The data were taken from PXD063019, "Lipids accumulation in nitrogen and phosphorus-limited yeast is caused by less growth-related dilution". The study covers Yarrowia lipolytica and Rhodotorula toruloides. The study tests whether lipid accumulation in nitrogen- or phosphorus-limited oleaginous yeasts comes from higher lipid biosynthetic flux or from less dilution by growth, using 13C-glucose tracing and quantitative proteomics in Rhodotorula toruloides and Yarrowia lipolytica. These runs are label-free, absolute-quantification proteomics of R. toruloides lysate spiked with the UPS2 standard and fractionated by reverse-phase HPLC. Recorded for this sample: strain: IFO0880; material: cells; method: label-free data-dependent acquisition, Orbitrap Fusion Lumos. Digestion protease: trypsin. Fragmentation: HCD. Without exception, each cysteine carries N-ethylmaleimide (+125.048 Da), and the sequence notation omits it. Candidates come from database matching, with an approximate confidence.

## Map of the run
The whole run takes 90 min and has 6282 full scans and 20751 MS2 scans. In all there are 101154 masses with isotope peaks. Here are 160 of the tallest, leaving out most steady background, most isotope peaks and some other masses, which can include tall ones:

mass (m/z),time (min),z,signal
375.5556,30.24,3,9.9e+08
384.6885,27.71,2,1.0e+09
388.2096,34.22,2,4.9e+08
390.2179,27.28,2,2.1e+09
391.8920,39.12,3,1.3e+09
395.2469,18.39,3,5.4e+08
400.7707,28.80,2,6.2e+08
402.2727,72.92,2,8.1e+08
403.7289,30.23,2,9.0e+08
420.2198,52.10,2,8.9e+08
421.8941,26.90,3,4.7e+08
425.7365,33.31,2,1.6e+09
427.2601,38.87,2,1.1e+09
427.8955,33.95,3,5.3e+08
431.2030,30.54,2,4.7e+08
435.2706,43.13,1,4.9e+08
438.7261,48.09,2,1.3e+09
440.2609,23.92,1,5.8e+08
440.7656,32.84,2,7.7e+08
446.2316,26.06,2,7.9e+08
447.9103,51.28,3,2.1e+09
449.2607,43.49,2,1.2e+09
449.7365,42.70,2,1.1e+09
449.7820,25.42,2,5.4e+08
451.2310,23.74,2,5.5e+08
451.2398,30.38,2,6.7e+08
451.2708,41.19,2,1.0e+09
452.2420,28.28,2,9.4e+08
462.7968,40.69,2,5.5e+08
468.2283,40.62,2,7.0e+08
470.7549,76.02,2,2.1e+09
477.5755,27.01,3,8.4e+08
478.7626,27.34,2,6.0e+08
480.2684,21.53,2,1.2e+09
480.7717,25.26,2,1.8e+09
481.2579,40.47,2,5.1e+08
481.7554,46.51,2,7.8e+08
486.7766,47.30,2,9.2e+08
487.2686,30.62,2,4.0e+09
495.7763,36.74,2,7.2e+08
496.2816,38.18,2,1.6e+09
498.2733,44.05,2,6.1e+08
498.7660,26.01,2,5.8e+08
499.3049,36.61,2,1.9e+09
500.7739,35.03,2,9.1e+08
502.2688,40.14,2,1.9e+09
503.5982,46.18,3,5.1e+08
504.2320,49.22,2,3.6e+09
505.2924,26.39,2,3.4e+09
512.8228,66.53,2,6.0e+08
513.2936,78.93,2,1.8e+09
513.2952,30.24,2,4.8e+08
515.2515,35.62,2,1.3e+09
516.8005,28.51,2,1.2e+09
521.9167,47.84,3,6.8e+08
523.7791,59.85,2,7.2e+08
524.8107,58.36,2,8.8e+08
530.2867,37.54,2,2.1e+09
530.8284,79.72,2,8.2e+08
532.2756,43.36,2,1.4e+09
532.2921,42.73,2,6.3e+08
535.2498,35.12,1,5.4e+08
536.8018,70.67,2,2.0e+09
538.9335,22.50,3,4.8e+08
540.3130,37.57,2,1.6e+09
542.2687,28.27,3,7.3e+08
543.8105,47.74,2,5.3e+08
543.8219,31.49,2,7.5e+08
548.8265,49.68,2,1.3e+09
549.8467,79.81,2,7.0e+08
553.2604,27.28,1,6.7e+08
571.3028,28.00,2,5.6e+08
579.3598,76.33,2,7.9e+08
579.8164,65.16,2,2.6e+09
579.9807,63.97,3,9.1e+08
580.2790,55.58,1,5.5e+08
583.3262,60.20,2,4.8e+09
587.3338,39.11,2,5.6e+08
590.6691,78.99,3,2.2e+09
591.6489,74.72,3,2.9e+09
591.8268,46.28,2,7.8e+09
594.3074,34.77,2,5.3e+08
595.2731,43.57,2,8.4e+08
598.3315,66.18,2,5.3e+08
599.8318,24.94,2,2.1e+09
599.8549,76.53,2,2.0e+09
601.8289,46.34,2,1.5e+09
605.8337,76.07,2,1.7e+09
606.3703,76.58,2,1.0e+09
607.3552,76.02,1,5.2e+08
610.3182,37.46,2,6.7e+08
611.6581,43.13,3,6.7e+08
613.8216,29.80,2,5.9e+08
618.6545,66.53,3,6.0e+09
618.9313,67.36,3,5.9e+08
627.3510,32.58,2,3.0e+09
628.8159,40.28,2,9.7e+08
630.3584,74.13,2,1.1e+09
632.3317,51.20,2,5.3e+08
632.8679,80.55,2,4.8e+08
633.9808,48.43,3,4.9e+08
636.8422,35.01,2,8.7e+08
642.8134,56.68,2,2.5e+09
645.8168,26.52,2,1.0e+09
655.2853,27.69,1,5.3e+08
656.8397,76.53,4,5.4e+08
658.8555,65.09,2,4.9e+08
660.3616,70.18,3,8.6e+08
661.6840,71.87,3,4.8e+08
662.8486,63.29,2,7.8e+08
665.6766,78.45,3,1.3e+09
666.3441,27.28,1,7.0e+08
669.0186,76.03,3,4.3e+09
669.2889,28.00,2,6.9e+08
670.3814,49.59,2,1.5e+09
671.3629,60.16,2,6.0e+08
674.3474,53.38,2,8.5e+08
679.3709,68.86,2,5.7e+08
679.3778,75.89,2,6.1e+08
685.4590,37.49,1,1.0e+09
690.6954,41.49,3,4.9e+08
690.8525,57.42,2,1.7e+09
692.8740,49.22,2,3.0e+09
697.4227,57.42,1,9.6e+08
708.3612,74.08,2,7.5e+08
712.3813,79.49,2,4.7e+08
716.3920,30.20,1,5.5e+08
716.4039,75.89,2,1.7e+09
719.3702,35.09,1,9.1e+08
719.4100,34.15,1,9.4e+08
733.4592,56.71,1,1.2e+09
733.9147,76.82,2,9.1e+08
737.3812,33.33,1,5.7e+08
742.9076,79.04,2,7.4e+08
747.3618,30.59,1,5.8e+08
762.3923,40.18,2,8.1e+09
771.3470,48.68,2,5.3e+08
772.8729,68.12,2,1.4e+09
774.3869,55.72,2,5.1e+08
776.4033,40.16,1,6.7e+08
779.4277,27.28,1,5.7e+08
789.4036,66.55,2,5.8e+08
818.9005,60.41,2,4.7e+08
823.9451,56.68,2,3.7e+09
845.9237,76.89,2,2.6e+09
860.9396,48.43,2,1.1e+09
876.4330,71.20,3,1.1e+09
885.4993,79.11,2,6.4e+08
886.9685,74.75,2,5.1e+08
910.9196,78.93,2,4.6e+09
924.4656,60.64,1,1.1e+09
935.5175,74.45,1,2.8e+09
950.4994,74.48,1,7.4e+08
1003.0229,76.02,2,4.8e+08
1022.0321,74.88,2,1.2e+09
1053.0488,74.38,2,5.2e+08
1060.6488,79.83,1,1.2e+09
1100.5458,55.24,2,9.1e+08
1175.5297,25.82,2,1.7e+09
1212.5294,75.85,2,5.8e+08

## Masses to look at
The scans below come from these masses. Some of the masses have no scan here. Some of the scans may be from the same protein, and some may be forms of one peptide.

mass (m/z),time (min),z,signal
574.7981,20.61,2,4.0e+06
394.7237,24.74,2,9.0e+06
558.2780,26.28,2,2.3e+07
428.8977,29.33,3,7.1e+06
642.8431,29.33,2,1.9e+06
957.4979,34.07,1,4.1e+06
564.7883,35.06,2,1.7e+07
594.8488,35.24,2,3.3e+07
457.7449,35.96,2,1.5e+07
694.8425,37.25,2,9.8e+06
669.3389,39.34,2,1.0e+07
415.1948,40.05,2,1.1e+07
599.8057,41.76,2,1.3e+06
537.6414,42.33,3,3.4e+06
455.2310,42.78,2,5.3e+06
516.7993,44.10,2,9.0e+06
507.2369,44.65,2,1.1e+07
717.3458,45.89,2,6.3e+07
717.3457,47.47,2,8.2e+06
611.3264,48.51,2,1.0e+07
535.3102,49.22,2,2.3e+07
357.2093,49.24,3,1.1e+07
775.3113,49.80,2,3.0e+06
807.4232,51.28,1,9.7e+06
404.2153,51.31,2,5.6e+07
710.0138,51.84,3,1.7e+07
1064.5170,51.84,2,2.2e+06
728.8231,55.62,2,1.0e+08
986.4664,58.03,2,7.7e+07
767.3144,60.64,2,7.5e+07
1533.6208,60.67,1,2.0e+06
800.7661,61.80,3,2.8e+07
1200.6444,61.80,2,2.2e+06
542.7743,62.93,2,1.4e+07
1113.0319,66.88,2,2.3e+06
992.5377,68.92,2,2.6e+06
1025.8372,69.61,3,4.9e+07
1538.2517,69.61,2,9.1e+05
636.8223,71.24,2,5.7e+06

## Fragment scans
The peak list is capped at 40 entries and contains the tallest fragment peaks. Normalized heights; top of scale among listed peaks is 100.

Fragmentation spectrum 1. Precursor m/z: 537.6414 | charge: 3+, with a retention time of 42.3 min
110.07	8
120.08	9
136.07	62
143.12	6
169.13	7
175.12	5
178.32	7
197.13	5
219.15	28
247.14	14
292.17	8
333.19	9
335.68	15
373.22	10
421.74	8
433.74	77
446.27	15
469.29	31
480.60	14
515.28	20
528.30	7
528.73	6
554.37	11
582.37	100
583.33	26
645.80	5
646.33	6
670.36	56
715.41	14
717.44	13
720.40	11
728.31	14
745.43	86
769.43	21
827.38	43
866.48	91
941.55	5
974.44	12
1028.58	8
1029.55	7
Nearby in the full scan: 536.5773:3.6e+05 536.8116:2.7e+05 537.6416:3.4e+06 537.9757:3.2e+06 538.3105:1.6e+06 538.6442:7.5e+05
Matched peaks: imm(H) 110.07; b2-NH3²⁺ 120.08; imm(Y) 136.07; int(PV-CO) 169.13; y1 175.12; int(PV) 197.13; y5²⁺ 292.17; y3 333.19; y6²⁺ 335.68; b7²⁺ 373.22; b8²⁺ 421.74; y8²⁺ 433.74; y4 446.27; b5 469.29; y9²⁺ 515.28; a6 554.37; b6 582.37; y5 583.33; y6 670.36; a7 717.44; b7 745.43; y7 769.43; y8 866.48; b9 941.55; b10 1028.58; y9 1029.55
Possible peptides:
  RVAAAIYPVSHLSAR [secure]

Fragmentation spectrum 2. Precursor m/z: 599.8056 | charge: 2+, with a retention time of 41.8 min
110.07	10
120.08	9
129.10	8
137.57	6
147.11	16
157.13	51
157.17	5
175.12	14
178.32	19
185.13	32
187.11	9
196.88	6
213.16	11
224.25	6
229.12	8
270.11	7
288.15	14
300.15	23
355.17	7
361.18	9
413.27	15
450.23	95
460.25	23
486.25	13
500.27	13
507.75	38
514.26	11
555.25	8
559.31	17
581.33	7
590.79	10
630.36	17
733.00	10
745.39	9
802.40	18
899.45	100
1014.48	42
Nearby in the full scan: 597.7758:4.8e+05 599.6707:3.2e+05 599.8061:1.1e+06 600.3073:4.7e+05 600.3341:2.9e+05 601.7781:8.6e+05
Matched peaks: a2 157.13; y1 175.12; b2 185.13; int(ID) 229.12; int(DPG) 270.11; b3 300.15; y3 361.18; y9²⁺ 450.23; y4 460.25; y10²⁺ 507.75; y5 559.31; y6 630.36; y7 745.39; y8 802.40; y9 899.45; y10 1014.48
Possible peptides:
  AIDPGDAVVADR [secure]

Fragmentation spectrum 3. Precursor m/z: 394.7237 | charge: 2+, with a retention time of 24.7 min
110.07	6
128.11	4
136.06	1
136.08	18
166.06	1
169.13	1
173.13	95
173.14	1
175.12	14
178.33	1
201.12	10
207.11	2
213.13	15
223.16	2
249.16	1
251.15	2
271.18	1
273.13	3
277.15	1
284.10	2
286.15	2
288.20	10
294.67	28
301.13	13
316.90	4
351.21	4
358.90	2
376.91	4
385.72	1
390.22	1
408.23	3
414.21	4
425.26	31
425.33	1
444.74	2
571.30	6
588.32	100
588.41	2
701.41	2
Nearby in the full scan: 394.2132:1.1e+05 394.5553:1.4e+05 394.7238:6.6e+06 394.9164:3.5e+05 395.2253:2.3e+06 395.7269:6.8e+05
Matched peaks: -
Possible peptides: none found

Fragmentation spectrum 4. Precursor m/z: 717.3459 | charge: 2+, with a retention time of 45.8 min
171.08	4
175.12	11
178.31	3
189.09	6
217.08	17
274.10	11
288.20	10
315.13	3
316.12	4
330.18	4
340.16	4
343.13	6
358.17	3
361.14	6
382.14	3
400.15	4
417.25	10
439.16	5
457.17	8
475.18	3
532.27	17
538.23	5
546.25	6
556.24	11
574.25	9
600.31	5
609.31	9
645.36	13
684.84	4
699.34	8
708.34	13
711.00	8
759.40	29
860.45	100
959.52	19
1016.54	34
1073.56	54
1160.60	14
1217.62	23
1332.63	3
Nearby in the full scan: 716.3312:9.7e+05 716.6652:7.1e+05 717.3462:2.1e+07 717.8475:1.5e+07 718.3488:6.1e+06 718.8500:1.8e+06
Matched peaks: y1 175.12; a2 189.09; b2 217.08; b3 274.10; y2 288.20; b4-H2O 343.13; b4 361.14; b5-H2O 400.15; y3 417.25; b6-H2O 457.17; b6 475.18; y4 532.27; a7 546.25; b7-H2O 556.24; b7 574.25; y12-H2O²⁺ 600.31; y12²⁺ 609.31; y5 645.36; prec-H2O²⁺ 708.34; y6 759.40; y7 860.45; y8 959.52; y9 1016.54; y10 1073.56; y11 1160.60; y12 1217.62; y13 1332.63
Possible peptides:
  TDGSGGVTNLDEIR [secure]

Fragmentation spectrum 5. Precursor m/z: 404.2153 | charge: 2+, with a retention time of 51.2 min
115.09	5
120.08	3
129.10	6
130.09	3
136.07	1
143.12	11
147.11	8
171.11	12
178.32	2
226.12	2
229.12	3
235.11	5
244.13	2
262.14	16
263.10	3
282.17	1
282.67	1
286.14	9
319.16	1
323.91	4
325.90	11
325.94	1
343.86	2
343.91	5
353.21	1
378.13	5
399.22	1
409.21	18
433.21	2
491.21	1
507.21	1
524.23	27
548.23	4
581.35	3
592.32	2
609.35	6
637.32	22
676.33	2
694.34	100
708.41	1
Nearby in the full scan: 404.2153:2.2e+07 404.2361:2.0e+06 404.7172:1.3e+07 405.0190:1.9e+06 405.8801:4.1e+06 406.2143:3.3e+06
Matched peaks: imm(F) 120.08; y1-H2O 129.10; y1-NH3 130.09; a2 143.12; y1 147.11; b2 171.11; int(ID) 229.12; int(DF-CO) 235.11; y2-H2O 244.13; y2 262.14; int(DF) 263.10; int(GID) 286.14; y5²⁺ 319.16; int(DFD) 378.13; b4 399.22; y3 409.21; int(GIDF) 433.21; int(IDFD) 491.21; y4-NH3 507.21; y4 524.23; y5 637.32; y6-H2O 676.33; y6 694.34
Possible peptides:
  LGIDFDK [secure]

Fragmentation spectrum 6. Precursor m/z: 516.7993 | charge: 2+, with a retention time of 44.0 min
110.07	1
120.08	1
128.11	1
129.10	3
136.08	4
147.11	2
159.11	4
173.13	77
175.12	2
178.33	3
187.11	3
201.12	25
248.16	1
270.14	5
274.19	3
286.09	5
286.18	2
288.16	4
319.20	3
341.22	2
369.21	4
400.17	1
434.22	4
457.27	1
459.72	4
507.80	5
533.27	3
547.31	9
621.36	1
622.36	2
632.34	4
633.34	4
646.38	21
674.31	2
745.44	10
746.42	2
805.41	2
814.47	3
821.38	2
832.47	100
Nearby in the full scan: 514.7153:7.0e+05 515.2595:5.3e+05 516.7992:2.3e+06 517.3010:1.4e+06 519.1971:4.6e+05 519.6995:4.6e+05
Matched peaks: y1-H2O 129.10; y1 147.11; int(VS-CO) 159.11; a2 173.13; int(VS) 187.11; b2 201.12; y2 248.16; b3-H2O 270.14; int(VSV) 286.18; b3 288.16; y3 319.20; b4-H2O 369.21; y4 434.22; y9-H2O²⁺ 457.27; prec-H2O²⁺ 507.80; y5 547.31; y6 646.38; y7 745.44; y8-H2O 814.47; y8 832.47
Possible peptides:
  TVSVVIDATK [secure]

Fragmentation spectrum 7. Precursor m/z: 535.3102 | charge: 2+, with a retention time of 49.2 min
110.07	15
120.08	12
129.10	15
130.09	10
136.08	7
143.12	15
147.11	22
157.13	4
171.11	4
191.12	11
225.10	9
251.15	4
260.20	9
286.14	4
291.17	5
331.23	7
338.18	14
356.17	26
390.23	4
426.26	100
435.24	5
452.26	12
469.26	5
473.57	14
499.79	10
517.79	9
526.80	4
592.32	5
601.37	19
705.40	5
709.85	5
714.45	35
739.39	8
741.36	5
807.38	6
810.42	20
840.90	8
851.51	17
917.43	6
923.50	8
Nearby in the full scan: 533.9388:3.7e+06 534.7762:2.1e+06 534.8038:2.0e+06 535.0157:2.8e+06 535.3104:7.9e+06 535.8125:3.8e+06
Matched peaks: imm(H) 110.07; imm(F) 120.08; y1-H2O 129.10; y1-NH3 130.09; int(VA-CO) 143.12; y1 147.11; int(VA) 171.11; a2 191.12; int(HL) 251.15; y2 260.20; y3 331.23; b3 356.17; y8²⁺ 426.26; b4 469.26; y9²⁺ 499.79; prec-NH3²⁺ 526.80; y6 601.37; y7 714.45; b7 739.39; b8 810.42; y8 851.51; b9 923.50
Possible peptides:
  AFHLNGVALK [secure]

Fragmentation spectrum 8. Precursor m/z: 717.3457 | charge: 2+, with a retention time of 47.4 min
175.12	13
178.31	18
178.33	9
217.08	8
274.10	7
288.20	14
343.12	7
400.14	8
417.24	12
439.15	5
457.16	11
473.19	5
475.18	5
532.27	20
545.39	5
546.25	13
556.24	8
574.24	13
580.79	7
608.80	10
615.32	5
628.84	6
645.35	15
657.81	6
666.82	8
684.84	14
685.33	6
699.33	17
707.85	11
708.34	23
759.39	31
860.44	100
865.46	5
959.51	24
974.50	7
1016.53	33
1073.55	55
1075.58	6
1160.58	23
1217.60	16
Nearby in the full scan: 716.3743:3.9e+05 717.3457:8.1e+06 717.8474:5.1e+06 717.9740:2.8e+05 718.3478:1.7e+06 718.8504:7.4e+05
The same precursor as scan 4, but 2 min later. Recurring here: scan 4's y5, y6, y7, y8, y9, y10, y11 and y12.
Matched peaks: y1 175.12; b2 217.08; b3 274.10; y2 288.20; b4-H2O 343.12; b5-H2O 400.14; y3 417.24; b6-H2O 457.16; b6 475.18; y4 532.27; a7 546.25; b7-H2O 556.24; b7 574.24; y11²⁺ 580.79; y5 645.35; y13-H2O²⁺ 657.81; y13²⁺ 666.82; prec-H2O²⁺ 708.34; y6 759.39; y7 860.44; y8 959.51; y9 1016.53; y10 1073.55; y11 1160.58; y12 1217.60
Possible peptides:
  TDGSGGVTNLDEIR [secure]

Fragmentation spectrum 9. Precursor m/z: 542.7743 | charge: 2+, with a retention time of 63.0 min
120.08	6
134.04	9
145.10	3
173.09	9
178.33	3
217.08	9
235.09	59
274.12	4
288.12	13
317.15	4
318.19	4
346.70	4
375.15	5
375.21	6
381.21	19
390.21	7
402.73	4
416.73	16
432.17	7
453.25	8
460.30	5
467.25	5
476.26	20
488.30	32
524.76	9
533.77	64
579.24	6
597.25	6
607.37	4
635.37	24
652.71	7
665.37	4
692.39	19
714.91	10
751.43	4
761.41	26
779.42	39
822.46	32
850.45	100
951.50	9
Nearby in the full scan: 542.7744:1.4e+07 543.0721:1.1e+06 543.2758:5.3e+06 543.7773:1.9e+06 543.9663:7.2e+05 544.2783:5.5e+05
Matched peaks: imm(F) 120.08; y1 134.04; int(AT-CO) 145.10; int(AT) 173.09; y2-H2O 217.08; y2 235.09; y3-H2O 288.12; int(GSAT) 317.15; b5²⁺ 318.19; b6²⁺ 346.70; y4-H2O 375.15; b3 375.21; b7-H2O²⁺ 381.21; b7²⁺ 390.21; b8-H2O²⁺ 416.73; y5-H2O 432.17; a4 460.30; b9-H2O²⁺ 467.25; b9²⁺ 476.26; b4 488.30; prec-H2O²⁺ 533.77; y6-H2O 579.24; y6 597.25; a5 607.37; b5 635.37; b6 692.39; a7 751.43; b7-H2O 761.41; b7 779.42; a8 822.46; b8 850.45; b9 951.50
Possible peptides:
  RFAIFGSATD [secure]

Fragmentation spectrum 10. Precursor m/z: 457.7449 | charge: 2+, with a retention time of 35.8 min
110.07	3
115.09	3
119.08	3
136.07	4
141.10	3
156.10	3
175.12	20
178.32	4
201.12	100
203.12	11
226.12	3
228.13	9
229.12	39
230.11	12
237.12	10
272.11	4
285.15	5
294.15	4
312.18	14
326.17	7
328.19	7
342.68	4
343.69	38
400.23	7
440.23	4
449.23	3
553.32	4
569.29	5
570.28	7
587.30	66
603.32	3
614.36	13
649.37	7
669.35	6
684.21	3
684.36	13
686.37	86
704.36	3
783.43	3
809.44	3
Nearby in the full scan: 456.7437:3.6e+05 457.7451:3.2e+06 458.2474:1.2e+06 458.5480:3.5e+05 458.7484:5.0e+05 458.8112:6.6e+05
Matched peaks: imm(H) 110.07; y1 175.12; a2 201.12; int(VQ) 228.13; b2 229.12; y4²⁺ 294.15; y2 312.18; b3 328.19; y5²⁺ 343.69; y6²⁺ 400.23; prec-NH3²⁺ 449.23; y4-H2O 569.29; y4-NH3 570.28; y4 587.30; b5 603.32; y5-NH3 669.35; y5 686.37
Possible peptides:
  DIVQFHR [secure]

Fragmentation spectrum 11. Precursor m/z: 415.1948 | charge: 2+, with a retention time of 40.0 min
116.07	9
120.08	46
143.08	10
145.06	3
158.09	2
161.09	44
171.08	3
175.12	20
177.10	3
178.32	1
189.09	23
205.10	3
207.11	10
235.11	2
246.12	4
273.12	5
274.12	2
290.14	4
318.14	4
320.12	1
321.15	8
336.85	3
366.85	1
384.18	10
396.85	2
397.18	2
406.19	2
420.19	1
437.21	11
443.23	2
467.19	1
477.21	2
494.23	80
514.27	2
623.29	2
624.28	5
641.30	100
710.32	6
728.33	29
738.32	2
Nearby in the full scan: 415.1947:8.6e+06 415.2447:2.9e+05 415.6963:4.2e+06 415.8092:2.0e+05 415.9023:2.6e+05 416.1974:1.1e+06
Matched peaks: imm(F) 120.08; y1-NH3 158.09; a2 161.09; b2-H2O 171.08; y1 175.12; int(FG-CO) 177.10; b2 189.09; int(FG) 205.10; int(SF-CO) 207.11; int(SF) 235.11; y2-NH3 273.12; y2 290.14; b3-H2O 318.14; int(GFD) 320.12; y5²⁺ 321.15; prec-H2O²⁺ 406.19; y3-NH3 420.19; y3 437.21; int(FGFD) 467.19; y4-NH3 477.21; y4 494.23; y5-H2O 623.29; y5-NH3 624.28; y5 641.30; y6-H2O 710.32; y6 728.33
Possible peptides:
  TSFGFDR [secure]

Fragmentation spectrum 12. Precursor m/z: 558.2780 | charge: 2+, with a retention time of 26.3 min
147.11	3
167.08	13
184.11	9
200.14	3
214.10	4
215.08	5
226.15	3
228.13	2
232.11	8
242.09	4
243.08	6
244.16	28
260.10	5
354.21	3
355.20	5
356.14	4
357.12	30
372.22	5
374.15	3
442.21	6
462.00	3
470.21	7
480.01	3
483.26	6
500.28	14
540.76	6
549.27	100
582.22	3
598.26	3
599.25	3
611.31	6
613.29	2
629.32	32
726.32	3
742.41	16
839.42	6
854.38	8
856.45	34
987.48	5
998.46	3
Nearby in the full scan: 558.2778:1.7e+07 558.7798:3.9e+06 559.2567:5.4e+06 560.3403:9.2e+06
Matched peaks: y1 147.11; int(NL-CO) 200.14; y2-H2O 226.15; int(NL) 228.13; a2 232.11; b2-H2O 242.09; b2-NH3 243.08; y2 244.16; b2 260.10; y3-H2O 354.21; y3-NH3 355.20; b3-H2O 356.14; b3-NH3 357.12; y3 372.22; b3 374.15; b4-NH3 470.21; y4-NH3 483.26; y4 500.28; prec-H2O²⁺ 549.27; b5-H2O 598.26; b5-NH3 599.25; y5-H2O 611.31; y5 629.32; b6-H2O 726.32; y6 742.41; y7-NH3 839.42; b7-H2O 854.38; y7 856.45; y8 987.48
Possible peptides:
  QMNLEQQPK [secure]

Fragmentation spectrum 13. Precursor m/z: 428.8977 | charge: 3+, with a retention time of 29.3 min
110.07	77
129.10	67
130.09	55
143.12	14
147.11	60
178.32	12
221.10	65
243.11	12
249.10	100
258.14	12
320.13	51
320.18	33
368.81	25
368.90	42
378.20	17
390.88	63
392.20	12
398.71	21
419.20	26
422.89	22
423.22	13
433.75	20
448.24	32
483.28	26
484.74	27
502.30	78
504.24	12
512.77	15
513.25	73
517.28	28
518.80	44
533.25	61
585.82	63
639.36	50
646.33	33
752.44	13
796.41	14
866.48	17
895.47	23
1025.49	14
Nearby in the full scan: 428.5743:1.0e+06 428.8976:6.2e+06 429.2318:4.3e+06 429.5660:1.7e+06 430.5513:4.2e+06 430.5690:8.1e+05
Matched peaks: imm(H) 110.07; y1-H2O 129.10; y1-NH3 130.09; y1 147.11; a2 221.10; int(GQG) 243.11; b2 249.10; b3 320.13; y6²⁺ 320.18; b7²⁺ 392.20; b4 419.20; prec-H2O³⁺ 422.89; prec-NH3³⁺ 423.22; y8²⁺ 433.75; y9²⁺ 483.28; b9²⁺ 484.74; y5 502.30; b10-H2O²⁺ 504.24; b10²⁺ 513.25; y10²⁺ 518.80; b5 533.25; y6 639.36; b6 646.33; y7 752.44; y8 866.48; b10 1025.49
Possible peptides:
  (pyro)-QHAVNLHGQGLK [secure]

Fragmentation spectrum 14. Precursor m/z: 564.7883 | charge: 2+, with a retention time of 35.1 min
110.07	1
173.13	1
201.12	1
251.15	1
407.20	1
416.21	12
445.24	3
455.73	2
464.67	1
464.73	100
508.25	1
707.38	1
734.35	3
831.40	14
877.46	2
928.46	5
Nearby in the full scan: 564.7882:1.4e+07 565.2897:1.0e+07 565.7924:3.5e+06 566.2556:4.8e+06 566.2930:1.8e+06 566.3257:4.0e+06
Matched peaks: a2 173.13; b2 201.12; y9-H2O²⁺ 407.20; y9²⁺ 416.21; y5 445.24; y10-H2O²⁺ 455.73; y10²⁺ 464.73; y11²⁺ 508.25; y8 734.35; y9 831.40; y10 928.46
Possible peptides:
  LSPPGTMPGGSK [probable]

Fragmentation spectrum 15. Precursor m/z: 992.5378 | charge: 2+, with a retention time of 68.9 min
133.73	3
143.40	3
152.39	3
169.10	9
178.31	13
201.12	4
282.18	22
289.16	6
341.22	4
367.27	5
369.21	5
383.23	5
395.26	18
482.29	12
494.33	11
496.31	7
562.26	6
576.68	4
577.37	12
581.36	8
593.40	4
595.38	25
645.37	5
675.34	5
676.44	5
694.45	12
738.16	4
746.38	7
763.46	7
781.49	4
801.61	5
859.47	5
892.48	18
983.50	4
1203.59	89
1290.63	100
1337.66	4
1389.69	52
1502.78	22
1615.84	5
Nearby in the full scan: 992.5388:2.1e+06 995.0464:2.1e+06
Matched peaks: int(PA) 169.10; b2 201.12; int(PAL) 282.18; y3 289.16; a4 341.22; b4 369.21; int(TPAL) 383.23; int(PALL) 395.26; b5 482.29; int(PALLV) 494.33; b6-H2O 577.37; int(PALLVS) 581.36; b6 595.38; y7 645.37; b7-H2O 676.44; b7 694.45; b8-H2O 763.46; b8 781.49; y19²⁺ 892.48; y13 1203.59; y14 1290.63; y15 1389.69; y16 1502.78
Possible peptides:
  VTPALLVSPSSASETAALGGR [probable]

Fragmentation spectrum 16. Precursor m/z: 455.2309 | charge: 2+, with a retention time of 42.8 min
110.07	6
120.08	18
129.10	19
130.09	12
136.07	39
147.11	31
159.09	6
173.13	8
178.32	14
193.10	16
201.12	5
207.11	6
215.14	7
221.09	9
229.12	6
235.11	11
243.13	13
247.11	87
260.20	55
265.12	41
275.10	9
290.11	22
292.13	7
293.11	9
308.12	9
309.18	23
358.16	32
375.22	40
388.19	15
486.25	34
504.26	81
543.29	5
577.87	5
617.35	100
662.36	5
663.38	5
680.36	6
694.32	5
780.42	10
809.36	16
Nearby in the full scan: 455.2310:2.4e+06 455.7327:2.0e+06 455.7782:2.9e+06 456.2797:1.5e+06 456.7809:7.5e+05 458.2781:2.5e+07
Matched peaks: y1-H2O 129.10; y1-NH3 130.09; imm(Y) 136.07; y1 147.11; int(DL-CO) 201.12; int(LE-CO) 215.14; int(DL) 229.12; int(LE) 243.13; y2 260.20; a2 265.12; b2-H2O 275.10; b2 293.11; y5²⁺ 309.18; int(LED) 358.16; y3 375.22; b3-H2O 388.19; y4-H2O 486.25; y4 504.26; y5 617.35
Possible peptides:
  EYLEDLK [secure]

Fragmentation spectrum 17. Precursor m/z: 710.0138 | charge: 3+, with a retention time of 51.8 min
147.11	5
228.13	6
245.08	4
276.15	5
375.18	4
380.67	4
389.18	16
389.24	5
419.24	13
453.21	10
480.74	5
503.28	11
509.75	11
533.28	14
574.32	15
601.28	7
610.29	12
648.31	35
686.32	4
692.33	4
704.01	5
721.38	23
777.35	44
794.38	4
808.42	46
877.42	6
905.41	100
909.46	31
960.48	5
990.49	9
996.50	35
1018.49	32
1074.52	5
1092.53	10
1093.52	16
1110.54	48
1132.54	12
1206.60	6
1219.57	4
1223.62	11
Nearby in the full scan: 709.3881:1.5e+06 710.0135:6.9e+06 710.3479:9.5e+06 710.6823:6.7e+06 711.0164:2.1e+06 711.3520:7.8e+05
Matched peaks: y1 147.11; int(LN) 228.13; int(DE) 245.08; y2 276.15; b6-NH3²⁺ 380.67; b6²⁺ 389.18; y3 389.24; b3 419.24; b7²⁺ 453.21; y4 503.28; b8²⁺ 509.75; b4 533.28; y5 574.32; b10-H2O²⁺ 601.28; b10²⁺ 610.29; b5 648.31; prec-H2O³⁺ 704.01; y6 721.38; b6 777.35; y7 808.42; a7 877.42; b7 905.41; y8 909.46; a8 990.49; y9 996.50; b8 1018.49; y10-H2O 1092.53; y10-NH3 1093.52; y10 1110.54; b9 1132.54; y11-NH3 1206.60; b10 1219.57; y11 1223.62
Possible peptides:
  RYVNDEQLNSTSFANLEK [secure]

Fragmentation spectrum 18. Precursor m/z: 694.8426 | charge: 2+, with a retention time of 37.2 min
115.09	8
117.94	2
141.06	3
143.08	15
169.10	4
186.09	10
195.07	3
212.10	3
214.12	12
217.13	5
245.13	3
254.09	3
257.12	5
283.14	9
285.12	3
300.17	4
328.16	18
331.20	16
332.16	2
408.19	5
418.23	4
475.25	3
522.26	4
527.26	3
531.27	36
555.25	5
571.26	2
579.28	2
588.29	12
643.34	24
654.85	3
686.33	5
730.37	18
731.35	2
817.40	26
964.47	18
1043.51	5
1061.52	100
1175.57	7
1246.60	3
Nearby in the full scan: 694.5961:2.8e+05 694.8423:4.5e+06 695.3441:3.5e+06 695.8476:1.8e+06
Matched peaks: a2 115.09; b2 143.08; int(PA) 169.10; int(AN) 186.09; int(NP) 212.10; b3 214.12; int(PF-CO) 217.13; int(PF) 245.13; int(AAN) 257.12; int(ANP) 283.14; a4 300.17; b4 328.16; y3 331.20; int(PFS) 332.16; b5-NH3 408.19; y4 418.23; y5 475.25; y11-H2O²⁺ 522.26; y11²⁺ 531.27; b6-NH3 555.25; y12-H2O²⁺ 579.28; y12²⁺ 588.29; y7 643.34; prec-NH3²⁺ 686.33; y8 730.37; y9 817.40; y10 964.47; y11-H2O 1043.51; y11 1061.52; y12 1175.57; y13 1246.60
Possible peptides:
  AAANPFSSPAGSPSK [secure]

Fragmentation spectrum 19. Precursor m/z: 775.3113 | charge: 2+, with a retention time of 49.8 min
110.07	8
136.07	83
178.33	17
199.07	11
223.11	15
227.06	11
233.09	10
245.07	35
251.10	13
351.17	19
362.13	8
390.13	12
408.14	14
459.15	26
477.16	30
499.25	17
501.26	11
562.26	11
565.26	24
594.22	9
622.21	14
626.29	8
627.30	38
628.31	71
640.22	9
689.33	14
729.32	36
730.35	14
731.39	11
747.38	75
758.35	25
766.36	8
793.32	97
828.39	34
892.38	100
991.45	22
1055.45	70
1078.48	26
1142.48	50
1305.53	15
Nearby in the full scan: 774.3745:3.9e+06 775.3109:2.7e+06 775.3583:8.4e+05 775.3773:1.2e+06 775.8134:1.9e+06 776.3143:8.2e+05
Matched peaks: imm(Y) 136.07; int(YS-CO) 223.11; b2-H2O 227.06; int(YS-H2O) 233.09; b2 245.07; int(YS) 251.10; b3-H2O 390.13; b3 408.14; b4-H2O 477.16; y5-CH4SO 501.26; y5 565.26; b5-H2O 640.22; y6-CH4SO 729.32; y6 793.32; y7-CH4SO 828.39; y7 892.38; y8-CH4SO 991.45; y8 1055.45; y9-CH4SO 1078.48; y9 1142.48; y10 1305.53
Possible peptides:
  EDYSYVCGDM(ox)VK [secure]

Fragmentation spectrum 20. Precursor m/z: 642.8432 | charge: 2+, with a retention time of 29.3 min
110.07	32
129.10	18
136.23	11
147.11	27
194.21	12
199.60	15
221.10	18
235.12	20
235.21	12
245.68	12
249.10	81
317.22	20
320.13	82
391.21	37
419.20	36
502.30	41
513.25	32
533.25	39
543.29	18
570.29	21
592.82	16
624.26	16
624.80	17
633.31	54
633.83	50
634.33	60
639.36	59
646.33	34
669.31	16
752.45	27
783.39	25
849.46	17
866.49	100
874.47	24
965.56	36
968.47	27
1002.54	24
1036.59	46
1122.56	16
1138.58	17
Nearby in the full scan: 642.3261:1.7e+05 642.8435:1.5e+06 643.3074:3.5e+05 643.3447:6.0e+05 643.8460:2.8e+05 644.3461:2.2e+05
Same neutral mass as scan 13, at another charge and at about the same time. Shared peaks include scan 13's b5, b6, b10²⁺, y1, y5, y6, y7 and y8.
Matched peaks: imm(H) 110.07; y1-H2O 129.10; y1 147.11; a2 221.10; b2 249.10; y3 317.22; b3 320.13; a4 391.21; b4 419.20; y5 502.30; b10²⁺ 513.25; b5 533.25; prec-H2O²⁺ 633.83; prec-NH3²⁺ 634.33; y6 639.36; b6 646.33; y7 752.45; b7 783.39; y8-NH3 849.46; y8 866.49; y9 965.56; b9 968.47; y10 1036.59; b11 1138.58
Possible peptides:
  (pyro)-QHAVNLHGQGLK [secure]

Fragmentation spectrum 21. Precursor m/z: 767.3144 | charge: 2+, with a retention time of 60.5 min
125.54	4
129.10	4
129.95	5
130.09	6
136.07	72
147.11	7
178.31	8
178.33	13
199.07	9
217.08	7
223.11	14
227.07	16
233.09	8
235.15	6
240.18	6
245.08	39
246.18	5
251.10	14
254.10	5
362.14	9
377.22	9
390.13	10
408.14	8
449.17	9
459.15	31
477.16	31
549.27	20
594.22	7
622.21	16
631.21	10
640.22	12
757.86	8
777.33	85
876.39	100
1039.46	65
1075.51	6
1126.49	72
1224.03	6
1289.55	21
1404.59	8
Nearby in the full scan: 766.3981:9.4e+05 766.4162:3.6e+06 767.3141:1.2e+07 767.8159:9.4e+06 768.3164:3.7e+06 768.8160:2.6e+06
Compared with scan 19, this peptide measures about 15.99 Da lighter. Recurring here: scan 19's b2 and b3. Moved by the same mass: scan 19's y5 to 549.27, y6 to 777.33, y7 to 876.39, y8 to 1039.46, y9 to 1126.49.
Matched peaks: y1-H2O 129.10; y1-NH3 130.09; imm(Y) 136.07; y1 147.11; a2 217.08; int(YS-CO) 223.11; b2-H2O 227.07; int(YS-H2O) 233.09; b2 245.08; y2 246.18; int(YS) 251.10; y3 377.22; b3-H2O 390.13; b3 408.14; b4-H2O 477.16; y5 549.27; b5-H2O 640.22; y6 777.33; y7 876.39; y8 1039.46; y9 1126.49; y10 1289.55; y11 1404.59
Possible peptides:
  EDYSYVCGDMVK [secure]

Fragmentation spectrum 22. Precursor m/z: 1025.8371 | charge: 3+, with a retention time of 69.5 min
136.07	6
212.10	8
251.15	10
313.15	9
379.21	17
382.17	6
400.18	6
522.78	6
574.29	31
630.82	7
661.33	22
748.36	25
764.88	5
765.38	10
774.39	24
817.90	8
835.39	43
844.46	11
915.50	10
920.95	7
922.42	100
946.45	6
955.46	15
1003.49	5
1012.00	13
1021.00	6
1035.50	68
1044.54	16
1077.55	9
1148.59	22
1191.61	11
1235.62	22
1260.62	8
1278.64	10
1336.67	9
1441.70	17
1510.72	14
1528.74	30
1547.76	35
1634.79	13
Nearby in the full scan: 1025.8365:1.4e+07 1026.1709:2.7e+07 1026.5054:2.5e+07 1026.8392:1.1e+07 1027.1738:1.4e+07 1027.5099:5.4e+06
Matched peaks: imm(Y) 136.07; int(PN) 212.10; b2 251.15; int(QPS) 313.15; b3 379.21; int(SPNT) 400.18; b10²⁺ 522.78; y5 574.29; b12-H2O²⁺ 630.82; y6 661.33; y7 748.36; b14²⁺ 764.88; y15-H2O²⁺ 765.38; y15²⁺ 774.39; y16²⁺ 817.90; y8 835.39; b8 844.46; b9 915.50; b17²⁺ 920.95; y9 922.42; b18-H2O²⁺ 955.46; b19-H2O²⁺ 1012.00; b19²⁺ 1021.00; y10 1035.50; b10 1044.54; b20²⁺ 1077.55; y11 1148.59; b11 1191.61; y12 1235.62; b12-H2O 1260.62; b12 1278.64; y13 1336.67; b13 1441.70; b14-H2O 1510.72; b14 1528.74; y15 1547.76; y16 1634.79
Possible peptides:
  IHQPSPLAAEFSYSPNTSLLSSSSPQSSR [secure]

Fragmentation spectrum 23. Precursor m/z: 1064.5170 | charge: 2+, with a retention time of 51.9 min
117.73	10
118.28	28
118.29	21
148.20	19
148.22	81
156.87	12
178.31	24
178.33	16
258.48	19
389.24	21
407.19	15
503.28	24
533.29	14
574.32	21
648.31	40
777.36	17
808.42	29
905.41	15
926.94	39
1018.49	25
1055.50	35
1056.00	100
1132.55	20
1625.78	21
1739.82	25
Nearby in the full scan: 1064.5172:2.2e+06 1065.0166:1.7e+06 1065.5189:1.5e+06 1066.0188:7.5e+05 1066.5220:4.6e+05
The same neutral mass as scan 17, at another charge and at about the same time. The peaks in common include scan 17's b6, b7, b8, b9, y3, y4, y5 and y7.
Matched peaks: y3 389.24; y4 503.28; b4 533.29; y5 574.32; b5 648.31; b6 777.36; y7 808.42; b7 905.41; b16²⁺ 926.94; b8 1018.49; prec-H2O²⁺ 1055.50; prec-NH3²⁺ 1056.00; b9 1132.55; b14 1625.78; b15 1739.82
Possible peptides:
  RYVNDEQLNSTSFANLEK [secure]

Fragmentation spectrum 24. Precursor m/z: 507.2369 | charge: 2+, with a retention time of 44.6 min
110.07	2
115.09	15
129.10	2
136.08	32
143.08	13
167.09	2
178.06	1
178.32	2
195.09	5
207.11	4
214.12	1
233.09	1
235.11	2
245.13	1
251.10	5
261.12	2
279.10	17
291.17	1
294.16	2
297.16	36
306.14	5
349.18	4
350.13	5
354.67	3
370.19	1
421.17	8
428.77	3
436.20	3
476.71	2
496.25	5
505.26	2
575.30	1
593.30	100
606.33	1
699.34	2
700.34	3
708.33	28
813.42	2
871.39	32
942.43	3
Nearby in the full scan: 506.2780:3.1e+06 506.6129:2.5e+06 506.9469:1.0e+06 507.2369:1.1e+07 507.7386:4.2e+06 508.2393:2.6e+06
Matched peaks: a2 115.09; imm(Y) 136.08; b2 143.08; int(AY-CO) 207.11; int(AY) 235.11; int(PF) 245.13; int(YD-CO) 251.10; int(YD) 279.10; y5²⁺ 297.16; b3 306.14; y3 349.18; int(AYD) 350.13; y6²⁺ 354.67; b4 421.17; y7²⁺ 436.20; y4 496.25; y5-H2O 575.30; y5 593.30; y6 708.33; y7 871.39; y8 942.43
Possible peptides:
  AAYDPFSSR [secure]
Probably co-isolated: GHVNVVVIGHVDSGK (3+, m/z 506.28): b2 195.09; y3 291.17; b3 294.16; y5 505.26; b6 606.33; y7 699.34

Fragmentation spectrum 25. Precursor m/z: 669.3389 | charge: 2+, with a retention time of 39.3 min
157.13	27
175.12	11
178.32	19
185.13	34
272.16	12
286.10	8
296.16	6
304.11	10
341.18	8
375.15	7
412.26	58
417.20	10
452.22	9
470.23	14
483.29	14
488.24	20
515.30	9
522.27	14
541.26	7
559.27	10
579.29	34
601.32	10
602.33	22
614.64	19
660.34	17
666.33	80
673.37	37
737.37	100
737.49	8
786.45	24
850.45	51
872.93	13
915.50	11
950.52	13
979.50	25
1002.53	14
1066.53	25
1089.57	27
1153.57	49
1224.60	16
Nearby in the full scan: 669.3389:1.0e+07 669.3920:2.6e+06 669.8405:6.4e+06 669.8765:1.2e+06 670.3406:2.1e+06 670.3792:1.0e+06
Matched peaks: a2 157.13; y1 175.12; b2 185.13; b3 272.16; int(SSE) 304.11; b4-H2O 341.18; int(ASSE) 375.15; int(SSEL) 417.20; b5-H2O 470.23; b5 488.24; y5-CH4SO 515.30; y4 522.27; y5 579.29; b6 601.32; y6-CH4SO 602.33; prec-H2O²⁺ 660.34; y6 666.33; y7-CH4SO 673.37; y7 737.37; y8-CH4SO 786.45; y8 850.45; y9-CH4SO 915.50; y9 979.50; y10-CH4SO 1002.53; y10 1066.53; y11-CH4SO 1089.57; y11 1153.57; y12 1224.60
Possible peptides:
  IASSELASGSLM(ox)R [secure]

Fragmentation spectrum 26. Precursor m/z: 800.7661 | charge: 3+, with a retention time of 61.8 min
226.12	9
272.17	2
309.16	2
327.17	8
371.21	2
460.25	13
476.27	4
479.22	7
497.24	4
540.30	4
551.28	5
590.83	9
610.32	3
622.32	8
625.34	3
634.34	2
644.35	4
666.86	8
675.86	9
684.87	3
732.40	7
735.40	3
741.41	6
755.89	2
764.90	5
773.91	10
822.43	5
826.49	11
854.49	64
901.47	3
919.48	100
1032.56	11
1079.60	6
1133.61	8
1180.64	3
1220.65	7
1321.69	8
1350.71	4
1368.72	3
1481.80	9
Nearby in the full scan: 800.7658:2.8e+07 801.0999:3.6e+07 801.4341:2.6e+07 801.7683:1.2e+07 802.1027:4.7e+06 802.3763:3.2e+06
Matched peaks: int(PQ) 226.12; int(PQT-H2O) 309.16; int(PQT) 327.17; b7²⁺ 371.21; y9²⁺ 460.25; b10²⁺ 540.30; y5 551.28; b11²⁺ 590.83; y6 622.32; b12-H2O²⁺ 625.34; b12²⁺ 634.34; b6 644.35; b13-H2O²⁺ 675.86; b13²⁺ 684.87; b14-H2O²⁺ 732.40; y7 735.40; b7 741.41; y15-H2O²⁺ 764.90; y15²⁺ 773.91; y8 822.43; a8 826.49; b8 854.49; y9-H2O 901.47; y9 919.48; y10 1032.56; b10 1079.60; y11 1133.61; b11 1180.64; y12 1220.65; y13 1321.69; b13-H2O 1350.71; b13 1368.72; b14 1481.80
Possible peptides:
  GVYRPAPIPQTSTLPSLASTTSR [secure]

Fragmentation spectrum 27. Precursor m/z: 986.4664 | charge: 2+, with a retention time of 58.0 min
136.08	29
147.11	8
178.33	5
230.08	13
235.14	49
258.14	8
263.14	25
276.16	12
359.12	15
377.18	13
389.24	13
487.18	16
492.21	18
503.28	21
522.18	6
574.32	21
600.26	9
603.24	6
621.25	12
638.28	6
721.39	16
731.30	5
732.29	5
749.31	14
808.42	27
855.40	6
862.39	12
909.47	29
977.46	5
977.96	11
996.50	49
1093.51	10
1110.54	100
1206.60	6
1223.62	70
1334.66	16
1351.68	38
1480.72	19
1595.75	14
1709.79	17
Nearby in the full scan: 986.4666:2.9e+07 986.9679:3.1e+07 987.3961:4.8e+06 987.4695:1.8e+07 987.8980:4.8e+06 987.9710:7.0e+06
Compared with scan 23, the neutral mass is about 156.10 Da lighter. The peaks in common include that scan's y3, y4, y5 and y7. Shifted by that mass: scan 23's b4 to 377.18 (b3 here), b5 to 492.21 (b4 here), b6 to 621.25 (b5 here), b7 to 749.31 (b6 here), b8 to 862.39 (b7 here).
Matched peaks: imm(Y) 136.08; y1 147.11; int(ND) 230.08; a2 235.14; y2-H2O 258.14; b2 263.14; y2 276.16; int(NDE) 359.12; b3 377.18; y3 389.24; int(NDEQ) 487.18; b4 492.21; y4 503.28; y5 574.32; b5-H2O 603.24; b5 621.25; y6 721.39; b6-H2O 731.30; b6-NH3 732.29; b6 749.31; y7 808.42; y15²⁺ 855.40; b7 862.39; y8 909.47; prec-H2O²⁺ 977.46; prec-NH3²⁺ 977.96; y9 996.50; y10-NH3 1093.51; y10 1110.54; y11-NH3 1206.60; y11 1223.62; y12-NH3 1334.66; y12 1351.68; y13 1480.72; y14 1595.75; y15 1709.79
Possible peptides:
  YVNDEQLNSTSFANLEK [secure]

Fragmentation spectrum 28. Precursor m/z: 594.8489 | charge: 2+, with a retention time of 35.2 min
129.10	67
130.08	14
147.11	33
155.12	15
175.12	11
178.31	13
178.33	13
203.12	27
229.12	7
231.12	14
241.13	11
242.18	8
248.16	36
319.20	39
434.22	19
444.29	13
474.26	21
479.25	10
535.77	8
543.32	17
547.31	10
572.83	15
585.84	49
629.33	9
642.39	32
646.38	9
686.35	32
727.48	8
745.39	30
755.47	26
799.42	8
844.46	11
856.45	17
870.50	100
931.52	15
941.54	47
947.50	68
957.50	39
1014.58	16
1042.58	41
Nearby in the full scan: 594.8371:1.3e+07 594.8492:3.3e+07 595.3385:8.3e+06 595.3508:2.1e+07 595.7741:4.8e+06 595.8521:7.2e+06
Compared with scan 6, the neutral mass is about 156.10 Da heavier. The peaks in common include scan 6's y1, y2, y3, y4 and y5.
Matched peaks: y1-H2O 129.10; y1-NH3 130.08; y1 147.11; int(ID) 229.12; b2-NH3 241.13; y2 248.16; y3 319.20; y4 434.22; b5 543.32; y5 547.31; prec-H2O²⁺ 585.84; b6 642.39; a7 727.48; b7 755.47; b8 870.50; b9 941.54; y10-H2O 1014.58; b10 1042.58
Possible peptides:
  RTVSVVIDATK [probable]

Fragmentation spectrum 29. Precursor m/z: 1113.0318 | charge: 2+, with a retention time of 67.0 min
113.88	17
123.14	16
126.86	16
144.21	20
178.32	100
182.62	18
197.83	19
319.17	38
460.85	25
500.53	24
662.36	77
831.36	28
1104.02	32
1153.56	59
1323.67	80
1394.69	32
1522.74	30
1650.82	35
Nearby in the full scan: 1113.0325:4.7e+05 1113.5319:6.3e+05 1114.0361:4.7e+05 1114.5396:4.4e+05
Matched peaks: y3 319.17; y6 662.36; b11 831.36; prec-H2O²⁺ 1104.02; y11 1153.56; y13 1323.67; y14 1394.69; y15 1522.74; y17 1650.82
Possible peptides:
  ASGGSSGAGAQAGLGGTFEPFVGSR [probable]

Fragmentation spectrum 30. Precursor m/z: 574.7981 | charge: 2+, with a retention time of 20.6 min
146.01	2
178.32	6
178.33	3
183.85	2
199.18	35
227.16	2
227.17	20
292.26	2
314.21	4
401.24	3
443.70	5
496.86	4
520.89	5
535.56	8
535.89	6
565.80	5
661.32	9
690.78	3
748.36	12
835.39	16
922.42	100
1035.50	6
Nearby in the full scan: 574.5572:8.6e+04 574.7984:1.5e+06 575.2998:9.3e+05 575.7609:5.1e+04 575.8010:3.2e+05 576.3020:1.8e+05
Compared with scan 22, this peptide measures about 1926.91 Da lighter. Shared peaks include that scan's y6, y7, y8, y9 and y10.
Matched peaks: a2 199.18; b2 227.17; b3 314.21; b4 401.24; prec-H2O²⁺ 565.80; y6 661.32; y7 748.36; y8 835.39; y9 922.42; y10 1035.50
Possible peptides:
  LLSSSSPQSSR [secure]

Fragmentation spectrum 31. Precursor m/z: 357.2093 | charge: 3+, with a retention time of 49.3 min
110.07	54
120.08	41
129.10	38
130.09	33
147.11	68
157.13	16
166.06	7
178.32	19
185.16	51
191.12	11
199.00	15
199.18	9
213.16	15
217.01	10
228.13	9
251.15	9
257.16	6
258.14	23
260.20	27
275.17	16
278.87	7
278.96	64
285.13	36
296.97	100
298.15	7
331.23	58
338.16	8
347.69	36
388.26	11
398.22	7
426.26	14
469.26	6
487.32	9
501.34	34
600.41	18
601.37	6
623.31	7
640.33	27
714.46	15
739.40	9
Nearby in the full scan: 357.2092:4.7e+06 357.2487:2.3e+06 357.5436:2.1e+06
The same neutral mass as scan 7, at another charge and at about the same time. The peaks in common include scan 7's b4, b7, y1, y2, y3, y6, y7 and y8²⁺.
Matched peaks: imm(H) 110.07; imm(F) 120.08; y1-H2O 129.10; y1-NH3 130.09; y1 147.11; a2 191.12; int(LN) 228.13; int(HL) 251.15; y2 260.20; int(FH) 285.13; y3 331.23; b3-H2O 338.16; int(FHL) 398.22; y8²⁺ 426.26; b4 469.26; y5 487.32; y6 601.37; b6 640.33; y7 714.46; b7 739.40
Possible peptides:
  AFHLNGVALK [secure]

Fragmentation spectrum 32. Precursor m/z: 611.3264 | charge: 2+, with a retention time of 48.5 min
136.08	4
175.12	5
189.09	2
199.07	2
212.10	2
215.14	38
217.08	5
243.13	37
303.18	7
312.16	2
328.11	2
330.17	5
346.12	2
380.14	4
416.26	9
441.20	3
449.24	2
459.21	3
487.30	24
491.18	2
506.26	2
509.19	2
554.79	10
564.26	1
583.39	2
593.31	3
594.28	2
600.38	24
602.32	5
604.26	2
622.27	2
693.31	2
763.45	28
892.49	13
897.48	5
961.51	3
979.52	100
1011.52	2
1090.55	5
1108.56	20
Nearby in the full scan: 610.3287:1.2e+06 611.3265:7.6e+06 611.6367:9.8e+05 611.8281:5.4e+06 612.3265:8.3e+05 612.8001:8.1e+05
Matched peaks: imm(Y) 136.08; y1 175.12; int(ES-CO) 189.09; int(ES-H2O) 199.07; a2 215.14; int(ES) 217.08; b2 243.13; y2 303.18; b3-H2O 312.16; int(ESE-H2O) 328.11; b3 330.17; int(ESE) 346.12; int(SEY) 380.14; y3 416.26; b4-H2O 441.20; b4 459.21; y4 487.30; int(ESEY) 509.19; a5 594.28; y5 600.38; prec-H2O²⁺ 602.32; b5-H2O 604.26; b5 622.27; y6 763.45; y7 892.49; y8-H2O 961.51; y8 979.52; y9-H2O 1090.55; y9 1108.56
Possible peptides:
  IESEYLAIQR [secure]

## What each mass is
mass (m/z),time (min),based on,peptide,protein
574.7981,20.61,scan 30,LLSSSSPQSSR,GTP cyclohydrolase 1 (A0A061AUS6)
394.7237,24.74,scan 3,unknown,-
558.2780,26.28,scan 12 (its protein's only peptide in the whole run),QMNLEQQPK,non-specific serine/threonine protein kinase (A0A0K3C8I6) (rests on one peptide)
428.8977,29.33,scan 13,(pyro)-QHAVNLHGQGLK,RHTO0S02e12970g1_1 (A0A061ARD9)
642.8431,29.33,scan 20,(pyro)-QHAVNLHGQGLK,RHTO0S02e12970g1_1 (A0A061ARD9)
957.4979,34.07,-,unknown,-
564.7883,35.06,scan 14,LSPPGTMPGGSK,BY PROTMAP: gi|342318895|gb|EGU10851.1| putative Aif protein [Rhodotorula glutinis ATCC 204091] (A0A0K3CRB6)
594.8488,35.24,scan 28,RTVSVVIDATK,Uricase (A0A0K3CP09)
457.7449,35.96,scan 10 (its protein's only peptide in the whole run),DIVQFHR,Double-strand break repair protein (A0A0K3CNF6) (rests on one peptide)
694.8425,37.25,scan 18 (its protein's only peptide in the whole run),AAANPFSSPAGSPSK,Origin recognition complex subunit 1 (A0A0K3CGZ0) (rests on one peptide)
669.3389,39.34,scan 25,IASSELASGSLM(ox)R,Actin binding protein (A0A2T0A4S3)
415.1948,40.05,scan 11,TSFGFDR,SET domain-containing protein (A0A2T0AC28)
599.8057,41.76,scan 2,AIDPGDAVVADR,RHTO0S02e12970g1_1 (A0A061ARD9)
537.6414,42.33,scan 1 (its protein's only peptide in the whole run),RVAAAIYPVSHLSAR,NADH dehydrogenase [ubiquinone] 1 alpha subcomplex assembly factor 3 (A0A2T0AA64) (rests on one peptide)
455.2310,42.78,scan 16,EYLEDLK,Nineteen complex-related protein 2-domain containing protein (A0A0K3CRN3)
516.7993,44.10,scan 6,TVSVVIDATK,Uricase (A0A0K3CP09)
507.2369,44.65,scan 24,AAYDPFSSR,Nineteen complex-related protein 2-domain containing protein (A0A0K3CRN3)
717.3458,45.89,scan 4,TDGSGGVTNLDEIR,SET domain-containing protein (A0A2T0AC28)
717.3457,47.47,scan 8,TDGSGGVTNLDEIR,SET domain-containing protein (A0A2T0AC28)
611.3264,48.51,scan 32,IESEYLAIQR,Nineteen complex-related protein 2-domain containing protein (A0A0K3CRN3)
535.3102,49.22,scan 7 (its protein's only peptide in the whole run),AFHLNGVALK,Malic enzyme (A0A2T0ACK8) (rests on one peptide)
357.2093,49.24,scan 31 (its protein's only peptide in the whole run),AFHLNGVALK,Malic enzyme (A0A2T0ACK8) (rests on one peptide)
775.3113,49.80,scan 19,EDYSYVCGDM(ox)VK,Actin binding protein (A0A2T0A4S3)
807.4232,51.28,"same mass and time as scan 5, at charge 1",LGIDFDK,Uricase (A0A0K3CP09)
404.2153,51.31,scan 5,LGIDFDK,Uricase (A0A0K3CP09)
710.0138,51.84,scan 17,RYVNDEQLNSTSFANLEK,FAD-binding domain-containing protein (A0A2T0A0D9)
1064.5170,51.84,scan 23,RYVNDEQLNSTSFANLEK,FAD-binding domain-containing protein (A0A2T0A0D9)
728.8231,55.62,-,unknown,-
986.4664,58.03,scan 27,YVNDEQLNSTSFANLEK,FAD-binding domain-containing protein (A0A2T0A0D9)
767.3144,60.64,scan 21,EDYSYVCGDMVK,Actin binding protein (A0A2T0A4S3)
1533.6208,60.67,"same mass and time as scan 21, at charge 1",EDYSYVCGDMVK,Actin binding protein (A0A2T0A4S3)
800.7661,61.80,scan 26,GVYRPAPIPQTSTLPSLASTTSR,Nineteen complex-related protein 2-domain containing protein (A0A0K3CRN3)
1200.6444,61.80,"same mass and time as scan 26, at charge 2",GVYRPAPIPQTSTLPSLASTTSR,Nineteen complex-related protein 2-domain containing protein (A0A0K3CRN3)
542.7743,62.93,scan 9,RFAIFGSATD,Actin binding protein (A0A2T0A4S3)
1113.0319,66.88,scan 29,ASGGSSGAGAQAGLGGTFEPFVGSR,a variant or close relative of GTP cyclohydrolase 1 (A0A061AUS6)
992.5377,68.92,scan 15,VTPALLVSPSSASETAALGGR,BY PROTMAP: gi|342318895|gb|EGU10851.1| putative Aif protein [Rhodotorula glutinis ATCC 204091] (A0A0K3CRB6)
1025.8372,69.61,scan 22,IHQPSPLAAEFSYSPNTSLLSSSSPQSSR,GTP cyclohydrolase 1 (A0A061AUS6)
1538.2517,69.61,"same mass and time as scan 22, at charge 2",IHQPSPLAAEFSYSPNTSLLSSSSPQSSR,GTP cyclohydrolase 1 (A0A061AUS6)
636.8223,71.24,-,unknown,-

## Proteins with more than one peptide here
- Scans 2, 13 and 20: 2 peptides of RHTO0S02e12970g1_1 (RHTO0S_02e12970g, A0A061ARD9). These scans cover residues 369-380 and 532-543 of its 557 residues.
- Scans 4, 8 and 11: 2 peptides of SET domain-containing protein (AAT19DRAFT_13616, A0A2T0AC28). These scans cover residues 149-162 and 251-257 of its 348 residues.
- Scans 5, 6 and 28: 3 peptides of Uricase (FGENESH: predicted gene_13.118, A0A0K3CP09). These scans cover residues 129-139 and 209-215 of its 309 residues.
- Scans 9, 19, 21 and 25: 3 peptides of Actin binding protein (AAT19DRAFT_15764, A0A2T0A4S3). These scans cover residues 245-256, 363-375 and 426-435 of its 435 residues.
- Scans 14 and 15: 2 peptides of BY PROTMAP: gi|342318895|gb|EGU10851.1| putative Aif protein [Rhodotorula glutinis ATCC 204091] (FGENESH: predicted gene_15.162, A0A0K3CRB6). These scans cover residues 343-354 and 412-432 of its 545 residues.
- Scans 16, 24, 26 and 32: 4 peptides of Nineteen complex-related protein 2-domain containing protein (FGENESH: predicted gene_11.168, A0A0K3CRN3). These scans cover residues 151-157, 339-361, 435-444 and 682-690 of its 864 residues.
- Scans 17, 23 and 27: 2 peptides of FAD-binding domain-containing protein (AAT19DRAFT_10338, A0A2T0A0D9). These scans cover residues 96-113 of its 439 residues.
- Scans 22, 29 and 30: 3 peptides of GTP cyclohydrolase 1 (RHTO0S_05e09054g, A0A061AUS6) or of its close relatives.